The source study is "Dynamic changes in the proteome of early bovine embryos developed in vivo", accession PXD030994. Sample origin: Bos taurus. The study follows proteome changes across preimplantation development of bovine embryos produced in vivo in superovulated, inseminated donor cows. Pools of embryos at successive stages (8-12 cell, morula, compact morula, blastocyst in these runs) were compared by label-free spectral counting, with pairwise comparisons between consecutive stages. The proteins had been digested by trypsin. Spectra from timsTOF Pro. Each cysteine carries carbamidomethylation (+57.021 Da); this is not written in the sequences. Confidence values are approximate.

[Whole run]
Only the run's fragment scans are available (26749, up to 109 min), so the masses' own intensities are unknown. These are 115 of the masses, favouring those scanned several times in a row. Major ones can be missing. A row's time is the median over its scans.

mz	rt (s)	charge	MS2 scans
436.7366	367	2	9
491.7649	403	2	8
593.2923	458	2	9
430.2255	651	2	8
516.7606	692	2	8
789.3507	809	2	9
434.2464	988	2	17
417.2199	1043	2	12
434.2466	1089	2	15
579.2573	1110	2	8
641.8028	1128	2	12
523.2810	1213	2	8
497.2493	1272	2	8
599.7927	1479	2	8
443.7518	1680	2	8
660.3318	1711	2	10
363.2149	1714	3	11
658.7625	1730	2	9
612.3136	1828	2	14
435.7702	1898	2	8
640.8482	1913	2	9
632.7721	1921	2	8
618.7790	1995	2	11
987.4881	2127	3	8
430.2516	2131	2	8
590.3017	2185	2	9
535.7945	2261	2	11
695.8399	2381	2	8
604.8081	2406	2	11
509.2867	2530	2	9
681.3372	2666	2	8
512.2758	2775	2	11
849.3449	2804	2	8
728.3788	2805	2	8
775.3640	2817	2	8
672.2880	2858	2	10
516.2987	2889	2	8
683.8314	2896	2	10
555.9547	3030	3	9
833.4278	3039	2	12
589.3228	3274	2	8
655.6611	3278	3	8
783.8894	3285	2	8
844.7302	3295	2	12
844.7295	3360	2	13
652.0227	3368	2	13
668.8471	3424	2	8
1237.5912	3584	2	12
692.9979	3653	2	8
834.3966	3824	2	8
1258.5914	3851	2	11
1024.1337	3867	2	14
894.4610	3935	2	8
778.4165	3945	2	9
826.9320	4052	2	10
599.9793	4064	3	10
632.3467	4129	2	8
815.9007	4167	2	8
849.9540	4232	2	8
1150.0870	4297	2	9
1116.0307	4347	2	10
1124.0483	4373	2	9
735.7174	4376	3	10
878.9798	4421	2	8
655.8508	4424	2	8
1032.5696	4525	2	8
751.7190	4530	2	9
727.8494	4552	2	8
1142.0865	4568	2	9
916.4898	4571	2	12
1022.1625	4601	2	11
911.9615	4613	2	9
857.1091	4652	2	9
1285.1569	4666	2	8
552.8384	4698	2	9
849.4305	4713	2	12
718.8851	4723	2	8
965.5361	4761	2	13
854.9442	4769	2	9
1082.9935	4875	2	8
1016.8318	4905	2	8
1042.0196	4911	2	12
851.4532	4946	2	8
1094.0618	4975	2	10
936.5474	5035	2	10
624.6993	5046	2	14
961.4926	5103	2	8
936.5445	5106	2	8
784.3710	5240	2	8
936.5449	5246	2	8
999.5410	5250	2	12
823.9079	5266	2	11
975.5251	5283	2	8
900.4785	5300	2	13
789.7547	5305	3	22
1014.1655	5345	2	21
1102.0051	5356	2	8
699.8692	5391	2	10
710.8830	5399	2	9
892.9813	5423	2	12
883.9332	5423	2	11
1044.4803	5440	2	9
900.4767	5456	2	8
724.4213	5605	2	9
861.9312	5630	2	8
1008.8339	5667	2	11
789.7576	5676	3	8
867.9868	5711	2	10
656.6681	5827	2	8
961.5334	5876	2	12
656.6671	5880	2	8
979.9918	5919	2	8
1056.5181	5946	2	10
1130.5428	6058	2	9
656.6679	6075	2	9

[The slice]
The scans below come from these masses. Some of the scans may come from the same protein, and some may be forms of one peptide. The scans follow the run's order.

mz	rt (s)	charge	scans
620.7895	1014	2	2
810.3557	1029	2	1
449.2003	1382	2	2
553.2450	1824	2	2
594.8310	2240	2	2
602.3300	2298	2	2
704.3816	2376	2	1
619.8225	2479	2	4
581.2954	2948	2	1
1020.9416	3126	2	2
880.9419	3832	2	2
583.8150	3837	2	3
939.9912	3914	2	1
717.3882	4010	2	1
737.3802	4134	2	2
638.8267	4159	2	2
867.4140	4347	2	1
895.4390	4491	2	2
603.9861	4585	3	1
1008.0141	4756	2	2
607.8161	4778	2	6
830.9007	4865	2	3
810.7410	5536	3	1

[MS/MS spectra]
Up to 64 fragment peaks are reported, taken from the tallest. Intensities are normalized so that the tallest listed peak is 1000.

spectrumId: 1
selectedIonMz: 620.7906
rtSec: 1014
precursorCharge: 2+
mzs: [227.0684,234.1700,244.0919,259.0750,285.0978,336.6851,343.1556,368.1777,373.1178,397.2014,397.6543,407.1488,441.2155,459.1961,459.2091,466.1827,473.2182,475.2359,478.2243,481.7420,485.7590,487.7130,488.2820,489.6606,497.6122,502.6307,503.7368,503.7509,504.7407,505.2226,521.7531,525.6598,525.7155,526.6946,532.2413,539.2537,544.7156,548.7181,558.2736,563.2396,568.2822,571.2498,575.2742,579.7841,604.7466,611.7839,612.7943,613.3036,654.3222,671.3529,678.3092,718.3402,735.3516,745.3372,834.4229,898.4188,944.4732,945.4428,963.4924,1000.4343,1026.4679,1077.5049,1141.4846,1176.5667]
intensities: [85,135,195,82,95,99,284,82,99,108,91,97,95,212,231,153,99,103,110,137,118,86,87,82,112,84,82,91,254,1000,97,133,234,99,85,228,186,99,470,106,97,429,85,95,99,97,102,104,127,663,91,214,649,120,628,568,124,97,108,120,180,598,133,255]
Best match: VDQYLYHM[+15.9949]R
Estimated confidence: 99%
Protein: Hexokinase-2 (HK2, A0A3Q1LZ02)
Peak labels: 343.1556 [b3], 368.1777 [y5^2], 407.1488 [int. DQY], 459.2091 [y3], 505.2226 [y7-NH3^2], 539.2537 [y8-CH4SO^2], 558.2736 [y4-CH4SO], 571.2498 [y8^2], 611.7839 [p-H2O^2], 671.3529 [y5-CH4SO], 735.3516 [y5], 898.4188 [y6], 1026.4679 [y7], 1141.4846 [y8]

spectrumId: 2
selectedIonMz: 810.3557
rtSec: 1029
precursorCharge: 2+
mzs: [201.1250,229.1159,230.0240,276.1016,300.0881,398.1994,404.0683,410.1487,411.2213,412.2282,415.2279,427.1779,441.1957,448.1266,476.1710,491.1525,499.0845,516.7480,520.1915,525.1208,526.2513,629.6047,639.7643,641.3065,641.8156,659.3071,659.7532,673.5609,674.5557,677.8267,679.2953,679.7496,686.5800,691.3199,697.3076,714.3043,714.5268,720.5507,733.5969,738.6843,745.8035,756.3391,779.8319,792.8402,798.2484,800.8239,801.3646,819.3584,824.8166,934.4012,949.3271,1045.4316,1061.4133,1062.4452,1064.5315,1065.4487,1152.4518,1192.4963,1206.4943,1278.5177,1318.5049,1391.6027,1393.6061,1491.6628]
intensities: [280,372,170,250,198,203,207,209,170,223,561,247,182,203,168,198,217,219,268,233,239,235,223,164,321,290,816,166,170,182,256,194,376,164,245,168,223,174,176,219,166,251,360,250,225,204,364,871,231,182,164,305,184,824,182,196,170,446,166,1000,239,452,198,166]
Best match: EVLSEENEM[+15.9949]QPNGK
Estimated confidence: 90%
Protein: long-chain-fatty-acid--CoA ligase (ACSL4, F1MBW3)
Peak labels: 201.1250 [a2], 229.1159 [b2], 398.1994 [y4-NH3], 411.2213 [b4-H2O], 415.2279 [y4], 639.7643 [y11^2], 801.3646 [b7], 819.3584 [y7], 1062.4452 [y9], 1278.5177 [y11], 1391.6027 [y12]

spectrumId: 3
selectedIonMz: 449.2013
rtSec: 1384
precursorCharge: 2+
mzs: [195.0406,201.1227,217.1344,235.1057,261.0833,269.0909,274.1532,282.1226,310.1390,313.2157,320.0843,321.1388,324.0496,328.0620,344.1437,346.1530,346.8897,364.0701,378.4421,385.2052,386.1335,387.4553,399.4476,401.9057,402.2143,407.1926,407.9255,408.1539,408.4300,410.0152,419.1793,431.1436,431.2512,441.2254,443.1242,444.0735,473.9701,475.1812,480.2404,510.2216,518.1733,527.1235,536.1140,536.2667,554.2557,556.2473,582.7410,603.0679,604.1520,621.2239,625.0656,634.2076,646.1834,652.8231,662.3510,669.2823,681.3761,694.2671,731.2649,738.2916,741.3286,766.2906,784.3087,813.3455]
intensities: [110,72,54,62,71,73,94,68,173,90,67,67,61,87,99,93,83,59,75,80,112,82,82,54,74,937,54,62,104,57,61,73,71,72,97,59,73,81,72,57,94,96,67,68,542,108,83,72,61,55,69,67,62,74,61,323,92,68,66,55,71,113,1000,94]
Best match: LDDFPM[+31.9898]K
Estimated confidence: 90%
Protein: Protein-arginine deiminase (PADI6, A0AAA9TGP5)
Peak labels: 201.1227 [a2], 310.1390 [y2], 344.1437 [b3], 407.1926 [y3], 408.1539 [int. FPM[+31.9898]], 554.2557 [y4], 669.2823 [y5], 766.2906 [y6-H2O], 784.3087 [y6]

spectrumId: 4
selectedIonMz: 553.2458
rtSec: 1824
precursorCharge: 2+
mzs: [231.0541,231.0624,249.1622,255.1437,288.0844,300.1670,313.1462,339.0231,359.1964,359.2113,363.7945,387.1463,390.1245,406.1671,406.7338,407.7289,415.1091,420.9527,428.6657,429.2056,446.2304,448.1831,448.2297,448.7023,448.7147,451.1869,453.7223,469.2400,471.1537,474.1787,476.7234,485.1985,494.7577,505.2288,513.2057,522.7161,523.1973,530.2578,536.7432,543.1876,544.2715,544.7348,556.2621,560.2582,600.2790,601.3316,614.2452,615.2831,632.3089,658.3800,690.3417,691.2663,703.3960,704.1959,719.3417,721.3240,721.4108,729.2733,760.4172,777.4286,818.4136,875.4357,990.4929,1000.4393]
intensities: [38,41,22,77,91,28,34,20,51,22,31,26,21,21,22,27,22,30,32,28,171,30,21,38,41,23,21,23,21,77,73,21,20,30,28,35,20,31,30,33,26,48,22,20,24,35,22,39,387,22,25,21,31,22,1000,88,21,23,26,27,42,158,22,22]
Best match: DDGVSWSSPR
Estimated confidence: 99%
Protein: Sialidase-1 (NEU1, A6BMK7)
Peak labels: 231.0624 [b2], 255.1437 [y2-NH3], 288.0844 [b3], 359.1964 [y3], 387.1463 [b4], 429.2056 [y4-NH3], 446.2304 [y4], 474.1787 [b5], 544.7348 [p-NH3^2], 615.2831 [y5-NH3], 632.3089 [y5], 719.3417 [y6], 729.2733 [b7-H2O], 818.4136 [y7], 875.4357 [y8]

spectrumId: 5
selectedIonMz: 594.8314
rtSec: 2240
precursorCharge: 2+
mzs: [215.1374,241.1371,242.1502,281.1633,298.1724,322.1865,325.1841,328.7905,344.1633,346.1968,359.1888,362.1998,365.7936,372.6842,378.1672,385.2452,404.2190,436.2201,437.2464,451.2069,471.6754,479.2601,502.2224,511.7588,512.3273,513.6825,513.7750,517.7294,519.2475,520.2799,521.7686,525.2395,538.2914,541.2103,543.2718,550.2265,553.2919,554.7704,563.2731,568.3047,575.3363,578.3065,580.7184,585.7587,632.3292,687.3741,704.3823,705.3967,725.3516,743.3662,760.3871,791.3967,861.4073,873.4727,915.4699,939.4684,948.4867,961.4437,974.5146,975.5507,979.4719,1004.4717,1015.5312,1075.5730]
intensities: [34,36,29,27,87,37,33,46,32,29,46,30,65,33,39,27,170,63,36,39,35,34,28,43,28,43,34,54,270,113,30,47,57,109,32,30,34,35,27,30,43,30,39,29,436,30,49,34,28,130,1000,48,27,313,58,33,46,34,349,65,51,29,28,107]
Best match: LTTLQLDTQR
Estimated confidence: 99%
Protein: Cell cycle and apoptosis regulator 2 (CCAR2, A0AAA9T525)
Peak labels: 215.1374 [b2], 242.1502 [int. LQ], 298.1724 [b3-H2O], 404.2190 [y3], 437.2464 [y7^2], 479.2601 [y8-NH3^2], 502.2224 [y4-NH3], 519.2475 [y4], 538.2914 [y9^2], 632.3292 [y5], 743.3662 [y6-NH3], 760.3871 [y6], 873.4727 [y7], 974.5146 [y8], 1075.5730 [y9]

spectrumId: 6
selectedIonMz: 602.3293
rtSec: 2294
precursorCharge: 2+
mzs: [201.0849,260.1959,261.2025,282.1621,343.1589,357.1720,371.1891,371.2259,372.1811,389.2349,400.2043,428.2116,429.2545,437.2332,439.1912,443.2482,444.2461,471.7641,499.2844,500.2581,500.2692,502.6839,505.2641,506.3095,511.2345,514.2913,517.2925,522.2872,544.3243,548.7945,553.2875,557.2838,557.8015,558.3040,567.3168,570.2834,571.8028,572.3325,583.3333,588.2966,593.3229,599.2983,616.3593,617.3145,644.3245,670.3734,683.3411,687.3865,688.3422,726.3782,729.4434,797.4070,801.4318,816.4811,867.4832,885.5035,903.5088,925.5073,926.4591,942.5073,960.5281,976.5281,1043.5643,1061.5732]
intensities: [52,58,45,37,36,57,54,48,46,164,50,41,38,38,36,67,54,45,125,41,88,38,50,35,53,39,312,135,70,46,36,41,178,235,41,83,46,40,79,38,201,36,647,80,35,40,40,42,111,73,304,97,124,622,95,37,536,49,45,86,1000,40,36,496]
Best match: AATGSSIVQELK
Estimated confidence: 99%
Protein: Synaptophysin like 1 (SYPL1, A0A3S5ZPC1)
Peak labels: 260.1959 [y2], 357.1720 [int. VQE], 371.1891 [int. QEL], 371.2259 [y3-H2O], 389.2349 [y3], 443.2482 [y8-H2O^2], 471.7641 [y9-H2O^2], 499.2844 [y4-H2O], 500.2692 [y4-NH3], 517.2925 [y4], 522.2872 [y10-H2O^2], 557.8015 [y11-H2O^2], 558.3040 [y11-NH3^2], 570.2834 [b7-H2O], 588.2966 [b7], 593.3229 [p-H2O^2], 616.3593 [y5], 729.4434 [y6], 797.4070 [b9-H2O], 816.4811 [y7], 885.5035 [y8-H2O], 903.5088 [y8], 926.4591 [b10-H2O], 942.5073 [y9-H2O], 960.5281 [y9], 1043.5643 [y10-H2O], 1061.5732 [y10]

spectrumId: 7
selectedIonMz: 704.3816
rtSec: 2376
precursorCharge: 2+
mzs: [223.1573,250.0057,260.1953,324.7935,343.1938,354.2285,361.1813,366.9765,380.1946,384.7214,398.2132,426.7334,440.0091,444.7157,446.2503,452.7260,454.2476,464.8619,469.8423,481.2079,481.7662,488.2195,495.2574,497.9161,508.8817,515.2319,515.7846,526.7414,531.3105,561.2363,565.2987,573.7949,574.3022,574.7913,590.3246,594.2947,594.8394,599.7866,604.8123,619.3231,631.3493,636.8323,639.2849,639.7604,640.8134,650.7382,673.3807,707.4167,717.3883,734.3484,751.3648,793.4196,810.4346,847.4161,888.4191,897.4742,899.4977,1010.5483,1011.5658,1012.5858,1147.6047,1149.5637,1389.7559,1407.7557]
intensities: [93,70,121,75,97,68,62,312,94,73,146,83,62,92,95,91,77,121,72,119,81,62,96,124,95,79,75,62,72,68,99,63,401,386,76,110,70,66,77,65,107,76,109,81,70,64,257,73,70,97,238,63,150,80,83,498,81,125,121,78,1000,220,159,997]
Best match: FIHISHLNADIK
Estimated confidence: 99%
Protein: NADH dehydrogenase [ubiquinone] 1 alpha subcomplex subunit 9, mitochondrial (NDUFA9, P34943)
Peak labels: 260.1953 [y2], 398.2132 [b3], 446.2503 [y4], 481.7662 [b8^2], 565.2987 [y10-H2O^2], 574.3022 [y10^2], 574.7913 [b10^2], 631.3493 [b11^2], 673.3807 [y6], 717.3883 [b6-H2O], 793.4196 [y7-NH3], 810.4346 [y7], 897.4742 [y8], 1010.5483 [y9], 1147.6047 [y10], 1407.7557 [p]

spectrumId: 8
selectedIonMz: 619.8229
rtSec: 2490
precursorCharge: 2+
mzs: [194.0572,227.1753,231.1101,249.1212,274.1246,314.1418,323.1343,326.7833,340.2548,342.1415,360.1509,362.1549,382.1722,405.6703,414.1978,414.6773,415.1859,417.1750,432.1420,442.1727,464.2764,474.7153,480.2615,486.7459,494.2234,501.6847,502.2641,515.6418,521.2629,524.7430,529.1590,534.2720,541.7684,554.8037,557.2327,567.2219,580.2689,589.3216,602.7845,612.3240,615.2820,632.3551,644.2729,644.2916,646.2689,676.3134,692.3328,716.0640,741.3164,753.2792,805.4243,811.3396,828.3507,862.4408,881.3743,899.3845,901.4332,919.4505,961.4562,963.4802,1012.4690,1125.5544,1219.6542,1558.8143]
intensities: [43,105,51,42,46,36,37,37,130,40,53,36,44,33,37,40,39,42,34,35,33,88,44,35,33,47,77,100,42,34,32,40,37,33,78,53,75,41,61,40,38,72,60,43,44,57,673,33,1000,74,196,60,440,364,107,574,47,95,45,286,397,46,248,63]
Best match: LLLASPSSCYK
Estimated confidence: 99%
Protein: Protein-arginine deiminase (PADI6, A0AAA9TGP5)
Peak labels: 227.1753 [b2], 340.2548 [b3], 362.1549 [y6-H2O^2], 405.6703 [y7-H2O^2], 414.6773 [y7^2], 557.2327 [y4], 644.2729 [y5], 741.3164 [y6], 828.3507 [y7], 881.3743 [y8-H2O], 899.3845 [y8], 1012.4690 [y9], 1125.5544 [y10]

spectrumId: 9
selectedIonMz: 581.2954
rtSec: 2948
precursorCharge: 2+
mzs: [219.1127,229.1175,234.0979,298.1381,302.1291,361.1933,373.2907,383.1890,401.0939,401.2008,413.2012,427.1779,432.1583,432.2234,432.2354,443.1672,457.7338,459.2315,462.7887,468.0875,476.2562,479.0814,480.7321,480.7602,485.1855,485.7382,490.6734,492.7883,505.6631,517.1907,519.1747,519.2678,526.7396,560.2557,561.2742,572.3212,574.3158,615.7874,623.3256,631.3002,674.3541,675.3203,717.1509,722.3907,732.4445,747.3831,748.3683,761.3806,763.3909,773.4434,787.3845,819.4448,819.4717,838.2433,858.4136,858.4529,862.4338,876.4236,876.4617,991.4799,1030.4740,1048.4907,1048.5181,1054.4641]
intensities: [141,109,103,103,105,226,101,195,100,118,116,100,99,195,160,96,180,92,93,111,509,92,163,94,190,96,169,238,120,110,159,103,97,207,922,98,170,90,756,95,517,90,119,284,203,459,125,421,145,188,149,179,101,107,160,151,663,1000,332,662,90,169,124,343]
Best match: LGETSLEAWR
Estimated confidence: 99%
Protein: TRPM8 channel-associated factor 2 (TCAF2, A6QLU7)
Peak labels: 361.1933 [y2], 383.1890 [b4-H2O], 401.2008 [b4], 432.2354 [y3], 561.2742 [y4], 674.3541 [y5], 761.3806 [y6], 862.4338 [y7], 991.4799 [y8], 1030.4740 [y9-H2O], 1048.5181 [y9]

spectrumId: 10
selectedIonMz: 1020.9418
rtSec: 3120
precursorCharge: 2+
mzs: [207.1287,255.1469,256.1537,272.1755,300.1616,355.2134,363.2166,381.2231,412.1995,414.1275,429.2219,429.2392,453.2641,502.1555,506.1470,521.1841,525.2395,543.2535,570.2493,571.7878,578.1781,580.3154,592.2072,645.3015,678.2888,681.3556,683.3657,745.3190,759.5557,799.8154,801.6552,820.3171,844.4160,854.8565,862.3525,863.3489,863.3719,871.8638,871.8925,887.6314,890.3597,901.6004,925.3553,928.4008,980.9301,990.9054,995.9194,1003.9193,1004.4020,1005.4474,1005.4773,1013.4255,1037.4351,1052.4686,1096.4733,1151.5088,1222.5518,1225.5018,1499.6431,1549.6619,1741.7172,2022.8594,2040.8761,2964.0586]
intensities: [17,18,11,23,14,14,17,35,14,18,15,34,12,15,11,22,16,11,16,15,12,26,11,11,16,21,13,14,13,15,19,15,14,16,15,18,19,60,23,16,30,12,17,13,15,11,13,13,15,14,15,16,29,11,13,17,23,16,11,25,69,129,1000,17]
Best match: WLQDEM[+15.9949]AFCYTQAPHK
Estimated confidence: 90%
Protein: Protein-arginine deiminase (PADI6, A0AAA9TGP5)
Peak labels: 272.1755 [a2], 300.1616 [b2], 381.2231 [y3], 525.2395 [b4-H2O], 543.2535 [b4], 580.3154 [y5], 681.3556 [y6], 844.4160 [y7], 862.3525 [y14-H2O^2], 890.3597 [b7], 1037.4351 [b8], 1151.5088 [y9], 1222.5518 [y10], 1549.6619 [y13-CH4SO], 1741.7172 [y14], 2040.8761 [p]

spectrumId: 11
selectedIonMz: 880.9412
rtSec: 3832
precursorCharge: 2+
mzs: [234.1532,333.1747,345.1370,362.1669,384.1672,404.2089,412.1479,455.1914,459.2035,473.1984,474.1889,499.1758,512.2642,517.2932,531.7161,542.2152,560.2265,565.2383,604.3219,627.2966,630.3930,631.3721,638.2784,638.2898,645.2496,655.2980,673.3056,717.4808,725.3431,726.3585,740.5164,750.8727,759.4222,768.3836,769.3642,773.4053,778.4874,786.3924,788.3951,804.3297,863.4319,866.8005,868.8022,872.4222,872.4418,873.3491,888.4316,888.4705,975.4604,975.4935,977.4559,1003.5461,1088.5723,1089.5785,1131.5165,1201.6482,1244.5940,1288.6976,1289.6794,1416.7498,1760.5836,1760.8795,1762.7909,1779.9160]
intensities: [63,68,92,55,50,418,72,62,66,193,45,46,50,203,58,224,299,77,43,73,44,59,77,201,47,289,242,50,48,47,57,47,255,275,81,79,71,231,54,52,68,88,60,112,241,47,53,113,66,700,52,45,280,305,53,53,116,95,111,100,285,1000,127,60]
Best match: NTEQSIISEELIAEGK
Estimated confidence: 98%
Protein: Nudix hydrolase 5 (NUDT5, A0AAA9TPZ1)
Peak labels: 333.1747 [y3], 345.1370 [b3], 404.2089 [y4], 455.1914 [b4-H2O], 459.2035 [int. ISEE], 473.1984 [b4], 517.2932 [y5], 542.2152 [b5-H2O], 560.2265 [b5], 630.3930 [y6], 655.2980 [b6-H2O], 673.3056 [b6], 759.4222 [y7], 768.3836 [b7-H2O], 769.3642 [b7-NH3], 773.4053 [y14^2], 786.3924 [b7], 872.4418 [p-NH3^2], 888.4705 [y8], 975.4935 [y9], 1088.5723 [y10], 1089.5785 [y10 isotope], 1131.5165 [b10], 1201.6482 [y11], 1244.5940 [b11], 1288.6976 [y12], 1416.7498 [y13], 1760.8795 [p]

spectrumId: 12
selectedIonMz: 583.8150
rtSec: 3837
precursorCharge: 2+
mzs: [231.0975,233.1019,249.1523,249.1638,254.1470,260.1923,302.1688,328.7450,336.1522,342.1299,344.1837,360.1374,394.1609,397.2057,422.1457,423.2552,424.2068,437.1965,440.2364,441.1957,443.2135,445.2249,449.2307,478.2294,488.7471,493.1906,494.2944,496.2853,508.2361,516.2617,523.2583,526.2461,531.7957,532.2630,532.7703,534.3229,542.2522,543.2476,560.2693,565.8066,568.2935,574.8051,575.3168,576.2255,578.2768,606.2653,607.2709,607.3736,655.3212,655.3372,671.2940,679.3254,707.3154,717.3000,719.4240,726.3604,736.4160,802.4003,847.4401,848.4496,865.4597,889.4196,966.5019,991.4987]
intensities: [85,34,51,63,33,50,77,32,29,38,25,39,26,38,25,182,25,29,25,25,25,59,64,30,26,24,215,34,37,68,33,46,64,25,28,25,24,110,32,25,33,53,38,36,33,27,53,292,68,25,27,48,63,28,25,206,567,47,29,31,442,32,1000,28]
Best match: SLVMELRYR
Estimated confidence: 50%
Close rivals: anything else (prob. 50%)
Protein: Dynein axonemal heavy chain 10 (DNAH10, A0A3Q1LNB4), if the peptide is right
Peak labels: 531.7957 [y8-NH3^2], 560.2693 [b5], 574.8051 [p-H2O^2], 575.3168 [p-NH3^2], 607.3736 [y4], 655.3372 [b6-H2O], 736.4160 [y5], 966.5019 [y7]

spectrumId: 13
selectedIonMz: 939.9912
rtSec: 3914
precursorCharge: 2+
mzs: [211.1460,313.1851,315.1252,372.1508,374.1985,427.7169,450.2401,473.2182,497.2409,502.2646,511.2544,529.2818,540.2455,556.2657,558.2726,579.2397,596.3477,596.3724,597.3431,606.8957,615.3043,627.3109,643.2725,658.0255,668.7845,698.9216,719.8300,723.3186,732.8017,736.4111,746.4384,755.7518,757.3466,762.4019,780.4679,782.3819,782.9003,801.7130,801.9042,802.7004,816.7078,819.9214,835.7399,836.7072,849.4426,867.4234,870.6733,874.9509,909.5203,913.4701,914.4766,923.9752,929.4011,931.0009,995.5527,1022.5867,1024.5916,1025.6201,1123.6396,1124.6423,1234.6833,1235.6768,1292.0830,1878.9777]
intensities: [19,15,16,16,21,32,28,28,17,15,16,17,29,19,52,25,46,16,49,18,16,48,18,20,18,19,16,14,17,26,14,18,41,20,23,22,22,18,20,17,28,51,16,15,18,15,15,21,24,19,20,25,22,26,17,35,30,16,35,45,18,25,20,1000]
Best match: LQDQAAETIEALHAAGLK
Estimated confidence: 90%
Protein: Phospholipid-transporting ATPase (ATP11C, A0AAA9RSX8)
Peak labels: 556.2657 [b5], 596.3477 [y6], 627.3109 [b6], 780.4679 [y8], 801.9042 [b16-NH3^2], 874.9509 [y17-NH3^2], 909.5203 [y9], 931.0009 [p-H2O^2], 1022.5867 [y10], 1123.6396 [y11], 1124.6423 [y11 isotope], 1234.6833 [y12-H2O], 1235.6768 [y12-NH3], 1878.9777 [p]

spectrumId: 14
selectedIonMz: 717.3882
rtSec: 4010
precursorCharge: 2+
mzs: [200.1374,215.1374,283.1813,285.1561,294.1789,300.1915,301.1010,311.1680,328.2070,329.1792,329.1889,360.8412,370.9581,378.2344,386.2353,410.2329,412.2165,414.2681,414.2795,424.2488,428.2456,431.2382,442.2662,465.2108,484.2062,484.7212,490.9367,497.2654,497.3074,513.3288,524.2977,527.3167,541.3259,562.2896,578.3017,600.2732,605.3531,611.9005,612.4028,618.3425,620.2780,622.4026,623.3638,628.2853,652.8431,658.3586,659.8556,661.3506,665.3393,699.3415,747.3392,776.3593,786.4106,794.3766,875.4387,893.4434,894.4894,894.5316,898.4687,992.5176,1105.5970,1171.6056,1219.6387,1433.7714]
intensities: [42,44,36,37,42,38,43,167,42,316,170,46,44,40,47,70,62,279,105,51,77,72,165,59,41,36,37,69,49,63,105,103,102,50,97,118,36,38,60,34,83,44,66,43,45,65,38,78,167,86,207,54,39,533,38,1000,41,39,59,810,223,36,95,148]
Best match: LTNLVVESFHFK
Estimated confidence: 99%
Protein: Sodium-dependent phosphate transport protein 2B (SLC34A2, F1N6D4)
Peak labels: 215.1374 [b2], 294.1789 [y2], 311.1680 [b3-H2O], 329.1792 [b3], 414.2681 [a4], 424.2488 [b4-H2O], 428.2456 [int. TNLV], 431.2382 [y3], 442.2662 [b4], 524.2977 [b5-NH3], 541.3259 [b5], 562.2896 [b10-NH3^2], 578.3017 [y4], 665.3393 [y5], 776.3593 [y6-H2O], 794.3766 [y6], 875.4387 [y7-H2O], 893.4434 [y7], 992.5176 [y8], 1105.5970 [y9], 1219.6387 [y10], 1433.7714 [p]

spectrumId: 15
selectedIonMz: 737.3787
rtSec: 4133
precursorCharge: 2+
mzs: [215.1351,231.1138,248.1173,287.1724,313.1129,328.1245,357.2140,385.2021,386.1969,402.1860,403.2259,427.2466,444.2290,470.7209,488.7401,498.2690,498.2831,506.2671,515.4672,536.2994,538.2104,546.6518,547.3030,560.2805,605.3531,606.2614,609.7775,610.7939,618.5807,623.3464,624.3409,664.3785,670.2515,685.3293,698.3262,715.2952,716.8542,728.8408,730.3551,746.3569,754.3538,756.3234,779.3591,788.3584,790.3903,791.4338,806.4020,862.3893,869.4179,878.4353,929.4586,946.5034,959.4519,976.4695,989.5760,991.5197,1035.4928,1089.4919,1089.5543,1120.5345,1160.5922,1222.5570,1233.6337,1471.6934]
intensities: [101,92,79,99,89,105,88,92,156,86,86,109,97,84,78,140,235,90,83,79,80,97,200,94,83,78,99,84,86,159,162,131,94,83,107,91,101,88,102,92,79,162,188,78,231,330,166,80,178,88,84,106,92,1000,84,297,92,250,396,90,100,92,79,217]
Best match: IEAAIWNEIEASK
Estimated confidence: 90%
Protein: Large ribosomal subunit protein bL19m (MRPL19, F1MMM8)
Peak labels: 215.1351 [a2], 287.1724 [y3-H2O], 357.2140 [a4], 385.2021 [b4], 488.7401 [y8^2], 498.2831 [b5], 547.3030 [y5], 790.3903 [y7], 959.4519 [y8-NH3], 976.4695 [y8], 1089.5543 [y9], 1160.5922 [y10]

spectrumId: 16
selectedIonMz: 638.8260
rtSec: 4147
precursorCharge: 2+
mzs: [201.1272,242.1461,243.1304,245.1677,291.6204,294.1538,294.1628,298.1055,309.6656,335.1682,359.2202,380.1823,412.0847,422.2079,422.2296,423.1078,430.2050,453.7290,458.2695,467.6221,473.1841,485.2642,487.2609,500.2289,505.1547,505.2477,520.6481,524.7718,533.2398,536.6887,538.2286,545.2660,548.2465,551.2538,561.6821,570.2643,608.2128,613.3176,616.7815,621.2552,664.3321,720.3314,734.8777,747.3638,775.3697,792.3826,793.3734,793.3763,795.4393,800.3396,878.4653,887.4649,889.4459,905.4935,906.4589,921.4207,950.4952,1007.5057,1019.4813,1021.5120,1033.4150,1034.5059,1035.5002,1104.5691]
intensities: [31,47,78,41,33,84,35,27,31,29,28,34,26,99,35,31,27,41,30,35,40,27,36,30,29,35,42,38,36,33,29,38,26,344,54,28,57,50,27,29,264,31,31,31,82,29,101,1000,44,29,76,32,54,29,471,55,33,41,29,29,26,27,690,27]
Best match: LQELEEEMKK
Estimated confidence: 90%
Protein: SFRS17A protein (SFRS17A, Q0VCT7)
Peak labels: 242.1461 [b2], 453.7290 [y7^2], 613.3176 [b5], 664.3321 [y5], 775.3697 [y6-H2O], 793.3763 [y6], 906.4589 [y7], 1035.5002 [y8]

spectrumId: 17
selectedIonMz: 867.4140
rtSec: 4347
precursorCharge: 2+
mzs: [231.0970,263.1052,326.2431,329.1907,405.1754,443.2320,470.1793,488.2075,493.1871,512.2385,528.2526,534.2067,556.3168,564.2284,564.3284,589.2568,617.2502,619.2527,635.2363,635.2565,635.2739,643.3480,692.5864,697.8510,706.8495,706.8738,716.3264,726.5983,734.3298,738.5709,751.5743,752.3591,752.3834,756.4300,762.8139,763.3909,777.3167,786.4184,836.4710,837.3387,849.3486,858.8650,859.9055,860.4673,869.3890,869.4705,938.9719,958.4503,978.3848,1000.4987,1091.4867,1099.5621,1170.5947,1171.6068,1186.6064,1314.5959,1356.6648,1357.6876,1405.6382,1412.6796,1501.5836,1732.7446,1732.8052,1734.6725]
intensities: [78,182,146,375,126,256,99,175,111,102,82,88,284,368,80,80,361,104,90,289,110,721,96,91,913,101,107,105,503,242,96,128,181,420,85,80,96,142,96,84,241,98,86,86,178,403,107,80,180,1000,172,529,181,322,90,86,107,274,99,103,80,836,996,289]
Best match: TEFDAAVDELSLNPGR
Estimated confidence: 99%
Protein: Hexokinase-2 (HK2, A0A3Q1LZ02)
Peak labels: 231.0970 [b2], 329.1907 [y3], 405.1754 [int. FDAA], 443.2320 [y4], 493.1871 [b4], 556.3168 [y5], 564.2284 [b5], 617.2502 [b6-H2O], 635.2739 [b6], 643.3480 [y6], 716.3264 [b7-H2O], 734.3298 [b7], 752.3834 [y14^2], 756.4300 [y7], 849.3486 [b8], 978.3848 [b9], 1000.4987 [y9], 1091.4867 [b10], 1099.5621 [y10], 1170.5947 [y11], 1356.6648 [y13], 1405.6382 [b13]

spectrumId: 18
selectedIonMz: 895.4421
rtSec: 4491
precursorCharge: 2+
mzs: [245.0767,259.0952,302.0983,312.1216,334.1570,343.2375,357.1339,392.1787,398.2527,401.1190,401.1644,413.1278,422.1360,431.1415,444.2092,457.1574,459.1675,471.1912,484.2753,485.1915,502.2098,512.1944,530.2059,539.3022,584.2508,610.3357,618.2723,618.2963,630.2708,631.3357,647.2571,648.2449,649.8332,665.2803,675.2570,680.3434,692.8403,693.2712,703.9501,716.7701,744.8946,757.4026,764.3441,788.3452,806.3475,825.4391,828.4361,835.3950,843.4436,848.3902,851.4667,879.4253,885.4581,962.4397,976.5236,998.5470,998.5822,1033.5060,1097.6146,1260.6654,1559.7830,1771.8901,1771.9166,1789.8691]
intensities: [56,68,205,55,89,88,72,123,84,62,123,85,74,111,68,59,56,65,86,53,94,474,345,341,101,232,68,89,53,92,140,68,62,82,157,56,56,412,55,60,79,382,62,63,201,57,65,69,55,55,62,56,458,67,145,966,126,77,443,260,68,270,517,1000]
Best match: EGDEVYVLGAFAGLHGR
Estimated confidence: 99%
Protein: Vanin 2 (VNN2, F1N3U5)
Peak labels: 245.0767 [int. DE], 302.0983 [b3], 392.1787 [int. EVY], 401.1644 [int. GDEV], 413.1278 [b4-H2O], 431.1415 [b4], 502.2098 [a5], 512.1944 [b5-H2O], 530.2059 [b5], 539.3022 [y5], 610.3357 [y6], 675.2570 [b6-H2O], 693.2712 [b6], 744.8946 [y14^2], 757.4026 [y7], 828.4361 [y8], 885.4581 [y9], 962.4397 [b9], 998.5470 [y10], 1097.6146 [y11], 1260.6654 [y12], 1789.8691 [p]

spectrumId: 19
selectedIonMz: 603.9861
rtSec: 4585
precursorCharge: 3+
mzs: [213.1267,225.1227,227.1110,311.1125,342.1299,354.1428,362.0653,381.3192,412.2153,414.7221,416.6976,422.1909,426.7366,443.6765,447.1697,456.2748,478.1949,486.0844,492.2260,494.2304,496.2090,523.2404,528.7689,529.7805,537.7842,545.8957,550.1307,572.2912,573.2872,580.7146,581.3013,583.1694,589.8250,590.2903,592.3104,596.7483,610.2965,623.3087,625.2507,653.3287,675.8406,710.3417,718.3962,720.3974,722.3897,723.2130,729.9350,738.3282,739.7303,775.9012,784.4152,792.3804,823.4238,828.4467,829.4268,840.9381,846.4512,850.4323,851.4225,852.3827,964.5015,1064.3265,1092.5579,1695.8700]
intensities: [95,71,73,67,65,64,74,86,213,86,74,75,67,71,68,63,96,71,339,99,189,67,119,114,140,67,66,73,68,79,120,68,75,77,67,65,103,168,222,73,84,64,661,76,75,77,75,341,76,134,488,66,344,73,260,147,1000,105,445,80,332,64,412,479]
Best match: LEAAHTDLLQLLESEK
Estimated confidence: 90%
Protein: Tubulin-specific chaperone A (TBCA, P48427)
Peak labels: 225.1227 [b2-H2O], 414.7221 [y7-H2O^2], 492.2260 [y4], 537.7842 [b10-H2O^2], 623.3087 [b6], 710.3417 [a7], 718.3962 [y6], 738.3282 [b7], 775.9012 [y14-NH3^2], 784.4152 [y14^2], 823.4238 [b15-H2O^2], 828.4467 [y7-H2O], 829.4268 [y7-NH3], 846.4512 [y7], 851.4225 [b8], 964.5015 [b9], 1092.5579 [b10]

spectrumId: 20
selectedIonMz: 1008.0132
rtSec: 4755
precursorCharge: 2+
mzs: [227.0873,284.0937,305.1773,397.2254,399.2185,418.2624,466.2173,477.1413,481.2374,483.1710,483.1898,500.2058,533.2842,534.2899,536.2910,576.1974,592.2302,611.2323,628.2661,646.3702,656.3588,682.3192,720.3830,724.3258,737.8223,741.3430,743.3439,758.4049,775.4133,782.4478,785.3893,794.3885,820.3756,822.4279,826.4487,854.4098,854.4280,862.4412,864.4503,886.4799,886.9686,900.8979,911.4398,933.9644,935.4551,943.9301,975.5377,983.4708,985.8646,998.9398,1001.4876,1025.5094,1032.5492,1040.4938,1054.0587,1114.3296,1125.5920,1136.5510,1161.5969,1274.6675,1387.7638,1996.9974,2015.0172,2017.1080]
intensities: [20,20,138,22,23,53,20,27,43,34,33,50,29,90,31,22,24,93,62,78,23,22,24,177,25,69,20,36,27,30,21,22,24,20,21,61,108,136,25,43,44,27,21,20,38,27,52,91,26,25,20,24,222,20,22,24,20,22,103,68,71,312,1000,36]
Best match: QDQQQLLEGISELDIGTK
Estimated confidence: 99%
Protein: TRPM8 channel-associated factor 2 (TCAF2, A6QLU7)
Peak labels: 305.1773 [y3], 399.2185 [int. LDIG], 418.2624 [y4], 483.1898 [b4-NH3], 500.2058 [b4], 533.2842 [y5], 611.2323 [b5-NH3], 628.2661 [b5], 646.3702 [y6], 724.3258 [b6-NH3], 741.3430 [b6], 758.4049 [y14^2], 775.4133 [y7], 822.4279 [y15^2], 854.4280 [b7], 862.4412 [y8], 886.4799 [y16^2], 935.4551 [y17-NH3^2], 975.5377 [y9], 983.4708 [b8], 1032.5492 [y10], 1040.4938 [b9], 1136.5510 [b10-NH3], 1161.5969 [y11], 1274.6675 [y12], 1387.7638 [y13], 2015.0172 [p]

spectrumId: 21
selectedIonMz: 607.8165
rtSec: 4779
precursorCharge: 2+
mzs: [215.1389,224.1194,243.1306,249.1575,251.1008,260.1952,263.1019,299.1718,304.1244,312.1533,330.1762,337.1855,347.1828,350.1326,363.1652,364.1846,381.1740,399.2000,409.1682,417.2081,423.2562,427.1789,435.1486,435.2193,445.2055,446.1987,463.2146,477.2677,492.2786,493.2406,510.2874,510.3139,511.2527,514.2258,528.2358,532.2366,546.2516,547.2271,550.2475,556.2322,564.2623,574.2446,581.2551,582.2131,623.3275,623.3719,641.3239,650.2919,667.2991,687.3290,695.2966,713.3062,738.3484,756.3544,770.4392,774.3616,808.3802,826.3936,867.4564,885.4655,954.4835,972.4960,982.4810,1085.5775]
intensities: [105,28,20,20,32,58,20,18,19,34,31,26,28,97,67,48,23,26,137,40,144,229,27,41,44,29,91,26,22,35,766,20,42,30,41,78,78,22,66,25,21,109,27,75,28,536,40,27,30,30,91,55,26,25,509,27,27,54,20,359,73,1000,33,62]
Best match: ELSDFISYLK
Estimated confidence: 99%
Protein: Protein disulfide-isomerase A3 (PDIA3, P38657)
Peak labels: 215.1389 [a2], 243.1306 [b2], 251.1008 [int. SY], 260.1952 [y2], 263.1019 [int. DF], 312.1533 [b3-H2O], 350.1326 [int. SDF], 364.1846 [int. ISY], 423.2562 [y3], 427.1789 [b4-H2O], 463.2146 [int. LSDF], 477.2677 [int. ISYL], 492.2786 [y4-H2O], 510.2874 [y4], 511.2527 [int. FISY], 574.2446 [b5-H2O], 623.3719 [y5], 687.3290 [b6-H2O], 770.4392 [y6], 774.3616 [b7-H2O], 867.4564 [y7-H2O], 885.4655 [y7], 954.4835 [y8-H2O], 972.4960 [y8], 1085.5775 [y9]

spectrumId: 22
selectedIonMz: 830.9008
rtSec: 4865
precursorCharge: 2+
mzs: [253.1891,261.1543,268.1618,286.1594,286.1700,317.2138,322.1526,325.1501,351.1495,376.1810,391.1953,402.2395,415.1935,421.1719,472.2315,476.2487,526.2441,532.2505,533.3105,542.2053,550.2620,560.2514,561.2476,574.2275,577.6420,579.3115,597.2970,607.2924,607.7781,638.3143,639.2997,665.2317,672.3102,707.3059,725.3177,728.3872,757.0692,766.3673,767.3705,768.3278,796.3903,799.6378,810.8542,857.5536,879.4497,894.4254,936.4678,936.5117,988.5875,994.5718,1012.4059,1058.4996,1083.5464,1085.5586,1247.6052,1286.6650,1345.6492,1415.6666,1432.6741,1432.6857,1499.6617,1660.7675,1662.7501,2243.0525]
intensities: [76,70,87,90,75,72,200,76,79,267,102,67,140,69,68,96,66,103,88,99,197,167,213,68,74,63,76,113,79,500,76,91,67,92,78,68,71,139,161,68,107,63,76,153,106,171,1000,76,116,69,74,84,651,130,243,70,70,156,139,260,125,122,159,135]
Best match: EVWYFGLQYVDNK
Estimated confidence: 99%
Protein: Ezrin (EZR, P31976)
Peak labels: 261.1543 [y2], 376.1810 [y3], 391.1953 [int. QYV], 415.1935 [b3], 560.2514 [b4-H2O], 638.3143 [y5], 707.3059 [b5-H2O], 725.3177 [b5], 766.3673 [y6], 879.4497 [y7], 936.4678 [y8], 1083.5464 [y9], 1415.6666 [y11-NH3], 1432.6857 [y11]

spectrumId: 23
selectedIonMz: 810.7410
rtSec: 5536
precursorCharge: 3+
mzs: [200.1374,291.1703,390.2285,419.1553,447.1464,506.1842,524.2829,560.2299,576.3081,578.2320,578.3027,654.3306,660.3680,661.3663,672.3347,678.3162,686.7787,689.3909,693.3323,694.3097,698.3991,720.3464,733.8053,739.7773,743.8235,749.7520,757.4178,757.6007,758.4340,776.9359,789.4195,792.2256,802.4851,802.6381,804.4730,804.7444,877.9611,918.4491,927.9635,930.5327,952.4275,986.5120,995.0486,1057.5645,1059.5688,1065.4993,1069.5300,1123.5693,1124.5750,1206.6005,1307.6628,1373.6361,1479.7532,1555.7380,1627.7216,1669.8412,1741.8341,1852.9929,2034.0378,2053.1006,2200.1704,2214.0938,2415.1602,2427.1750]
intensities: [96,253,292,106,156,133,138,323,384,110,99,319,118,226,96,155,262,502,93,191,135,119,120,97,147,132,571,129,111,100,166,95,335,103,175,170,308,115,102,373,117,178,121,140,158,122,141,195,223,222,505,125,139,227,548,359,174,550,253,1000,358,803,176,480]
Best match: DDFSLVHPLVTM[+15.9949]EQLLWVSGK
Estimated confidence: 99%
Protein: Sialidase-1 (NEU1, A6BMK7)
Peak labels: 291.1703 [y3], 390.2285 [y4], 447.1464 [b4-H2O], 506.1842 [int. TM[+15.9949]EQ], 560.2299 [b5-H2O], 576.3081 [y5], 578.2320 [b5], 654.3306 [y11^2], 689.3909 [y6], 802.4851 [y7], 804.7444 [p-H2O^3], 927.9635 [b16^2], 930.5327 [y8], 1059.5688 [y9], 1123.5693 [b10], 1124.5750 [b10 isotope], 1206.6005 [y10], 1307.6628 [y11], 1741.8341 [b15], 1852.9929 [y16], 2053.1006 [y18], 2200.1704 [y19]

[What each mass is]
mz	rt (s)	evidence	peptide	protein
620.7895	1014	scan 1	VDQYLYHM[+15.9949]R	HK2
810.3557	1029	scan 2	EVLSEENEM[+15.9949]QPNGK	ACSL4
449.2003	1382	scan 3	LDDFPM[+31.9898]K	PADI6
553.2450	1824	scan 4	DDGVSWSSPR	NEU1
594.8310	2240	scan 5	LTTLQLDTQR	CCAR2
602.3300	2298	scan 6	AATGSSIVQELK	SYPL1
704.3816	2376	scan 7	FIHISHLNADIK	NDUFA9
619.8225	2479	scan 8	LLLASPSSCYK	PADI6
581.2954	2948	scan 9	LGETSLEAWR	TCAF2
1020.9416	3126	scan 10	WLQDEM[+15.9949]AFCYTQAPHK	PADI6
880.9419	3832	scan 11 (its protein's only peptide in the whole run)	NTEQSIISEELIAEGK	NUDT5 (rests on one peptide)
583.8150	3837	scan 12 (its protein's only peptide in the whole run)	SLVMELRYR (uncertain)	DNAH10, if the peptide is right (rests on one peptide)
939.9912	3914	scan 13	LQDQAAETIEALHAAGLK	ATP11C
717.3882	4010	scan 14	LTNLVVESFHFK	SLC34A2
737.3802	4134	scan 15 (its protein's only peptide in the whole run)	IEAAIWNEIEASK	MRPL19 (rests on one peptide)
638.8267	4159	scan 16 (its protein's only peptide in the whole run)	LQELEEEMKK	SFRS17A (rests on one peptide)
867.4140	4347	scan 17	TEFDAAVDELSLNPGR	HK2
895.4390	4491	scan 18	EGDEVYVLGAFAGLHGR	VNN2
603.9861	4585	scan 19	LEAAHTDLLQLLESEK	TBCA
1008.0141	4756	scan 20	QDQQQLLEGISELDIGTK	TCAF2
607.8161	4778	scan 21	ELSDFISYLK	PDIA3
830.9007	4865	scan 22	EVWYFGLQYVDNK	EZR
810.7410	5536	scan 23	DDFSLVHPLVTM[+15.9949]EQLLWVSGK	NEU1

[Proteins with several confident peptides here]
- Scans 1 and 17: 2 peptides of Hexokinase-2 (HK2, A0A3Q1LZ02). These scans cover residues 22-30 and 723-738 of its 917 residues.
- Scans 3, 8 and 10: 3 peptides of Protein-arginine deiminase (PADI6, A0AAA9TGP5). These scans cover residues 350-365, 379-385 and 496-506 of its 688 residues.
- Scans 4 and 23: 2 peptides of Sialidase-1 (NEU1, A6BMK7). These scans cover residues 49-69 and 176-185 of its 415 residues.
- Scans 9 and 20: 2 peptides of TRPM8 channel-associated factor 2 (TCAF2, A6QLU7). These scans cover residues 215-232 and 641-650 of its 914 residues.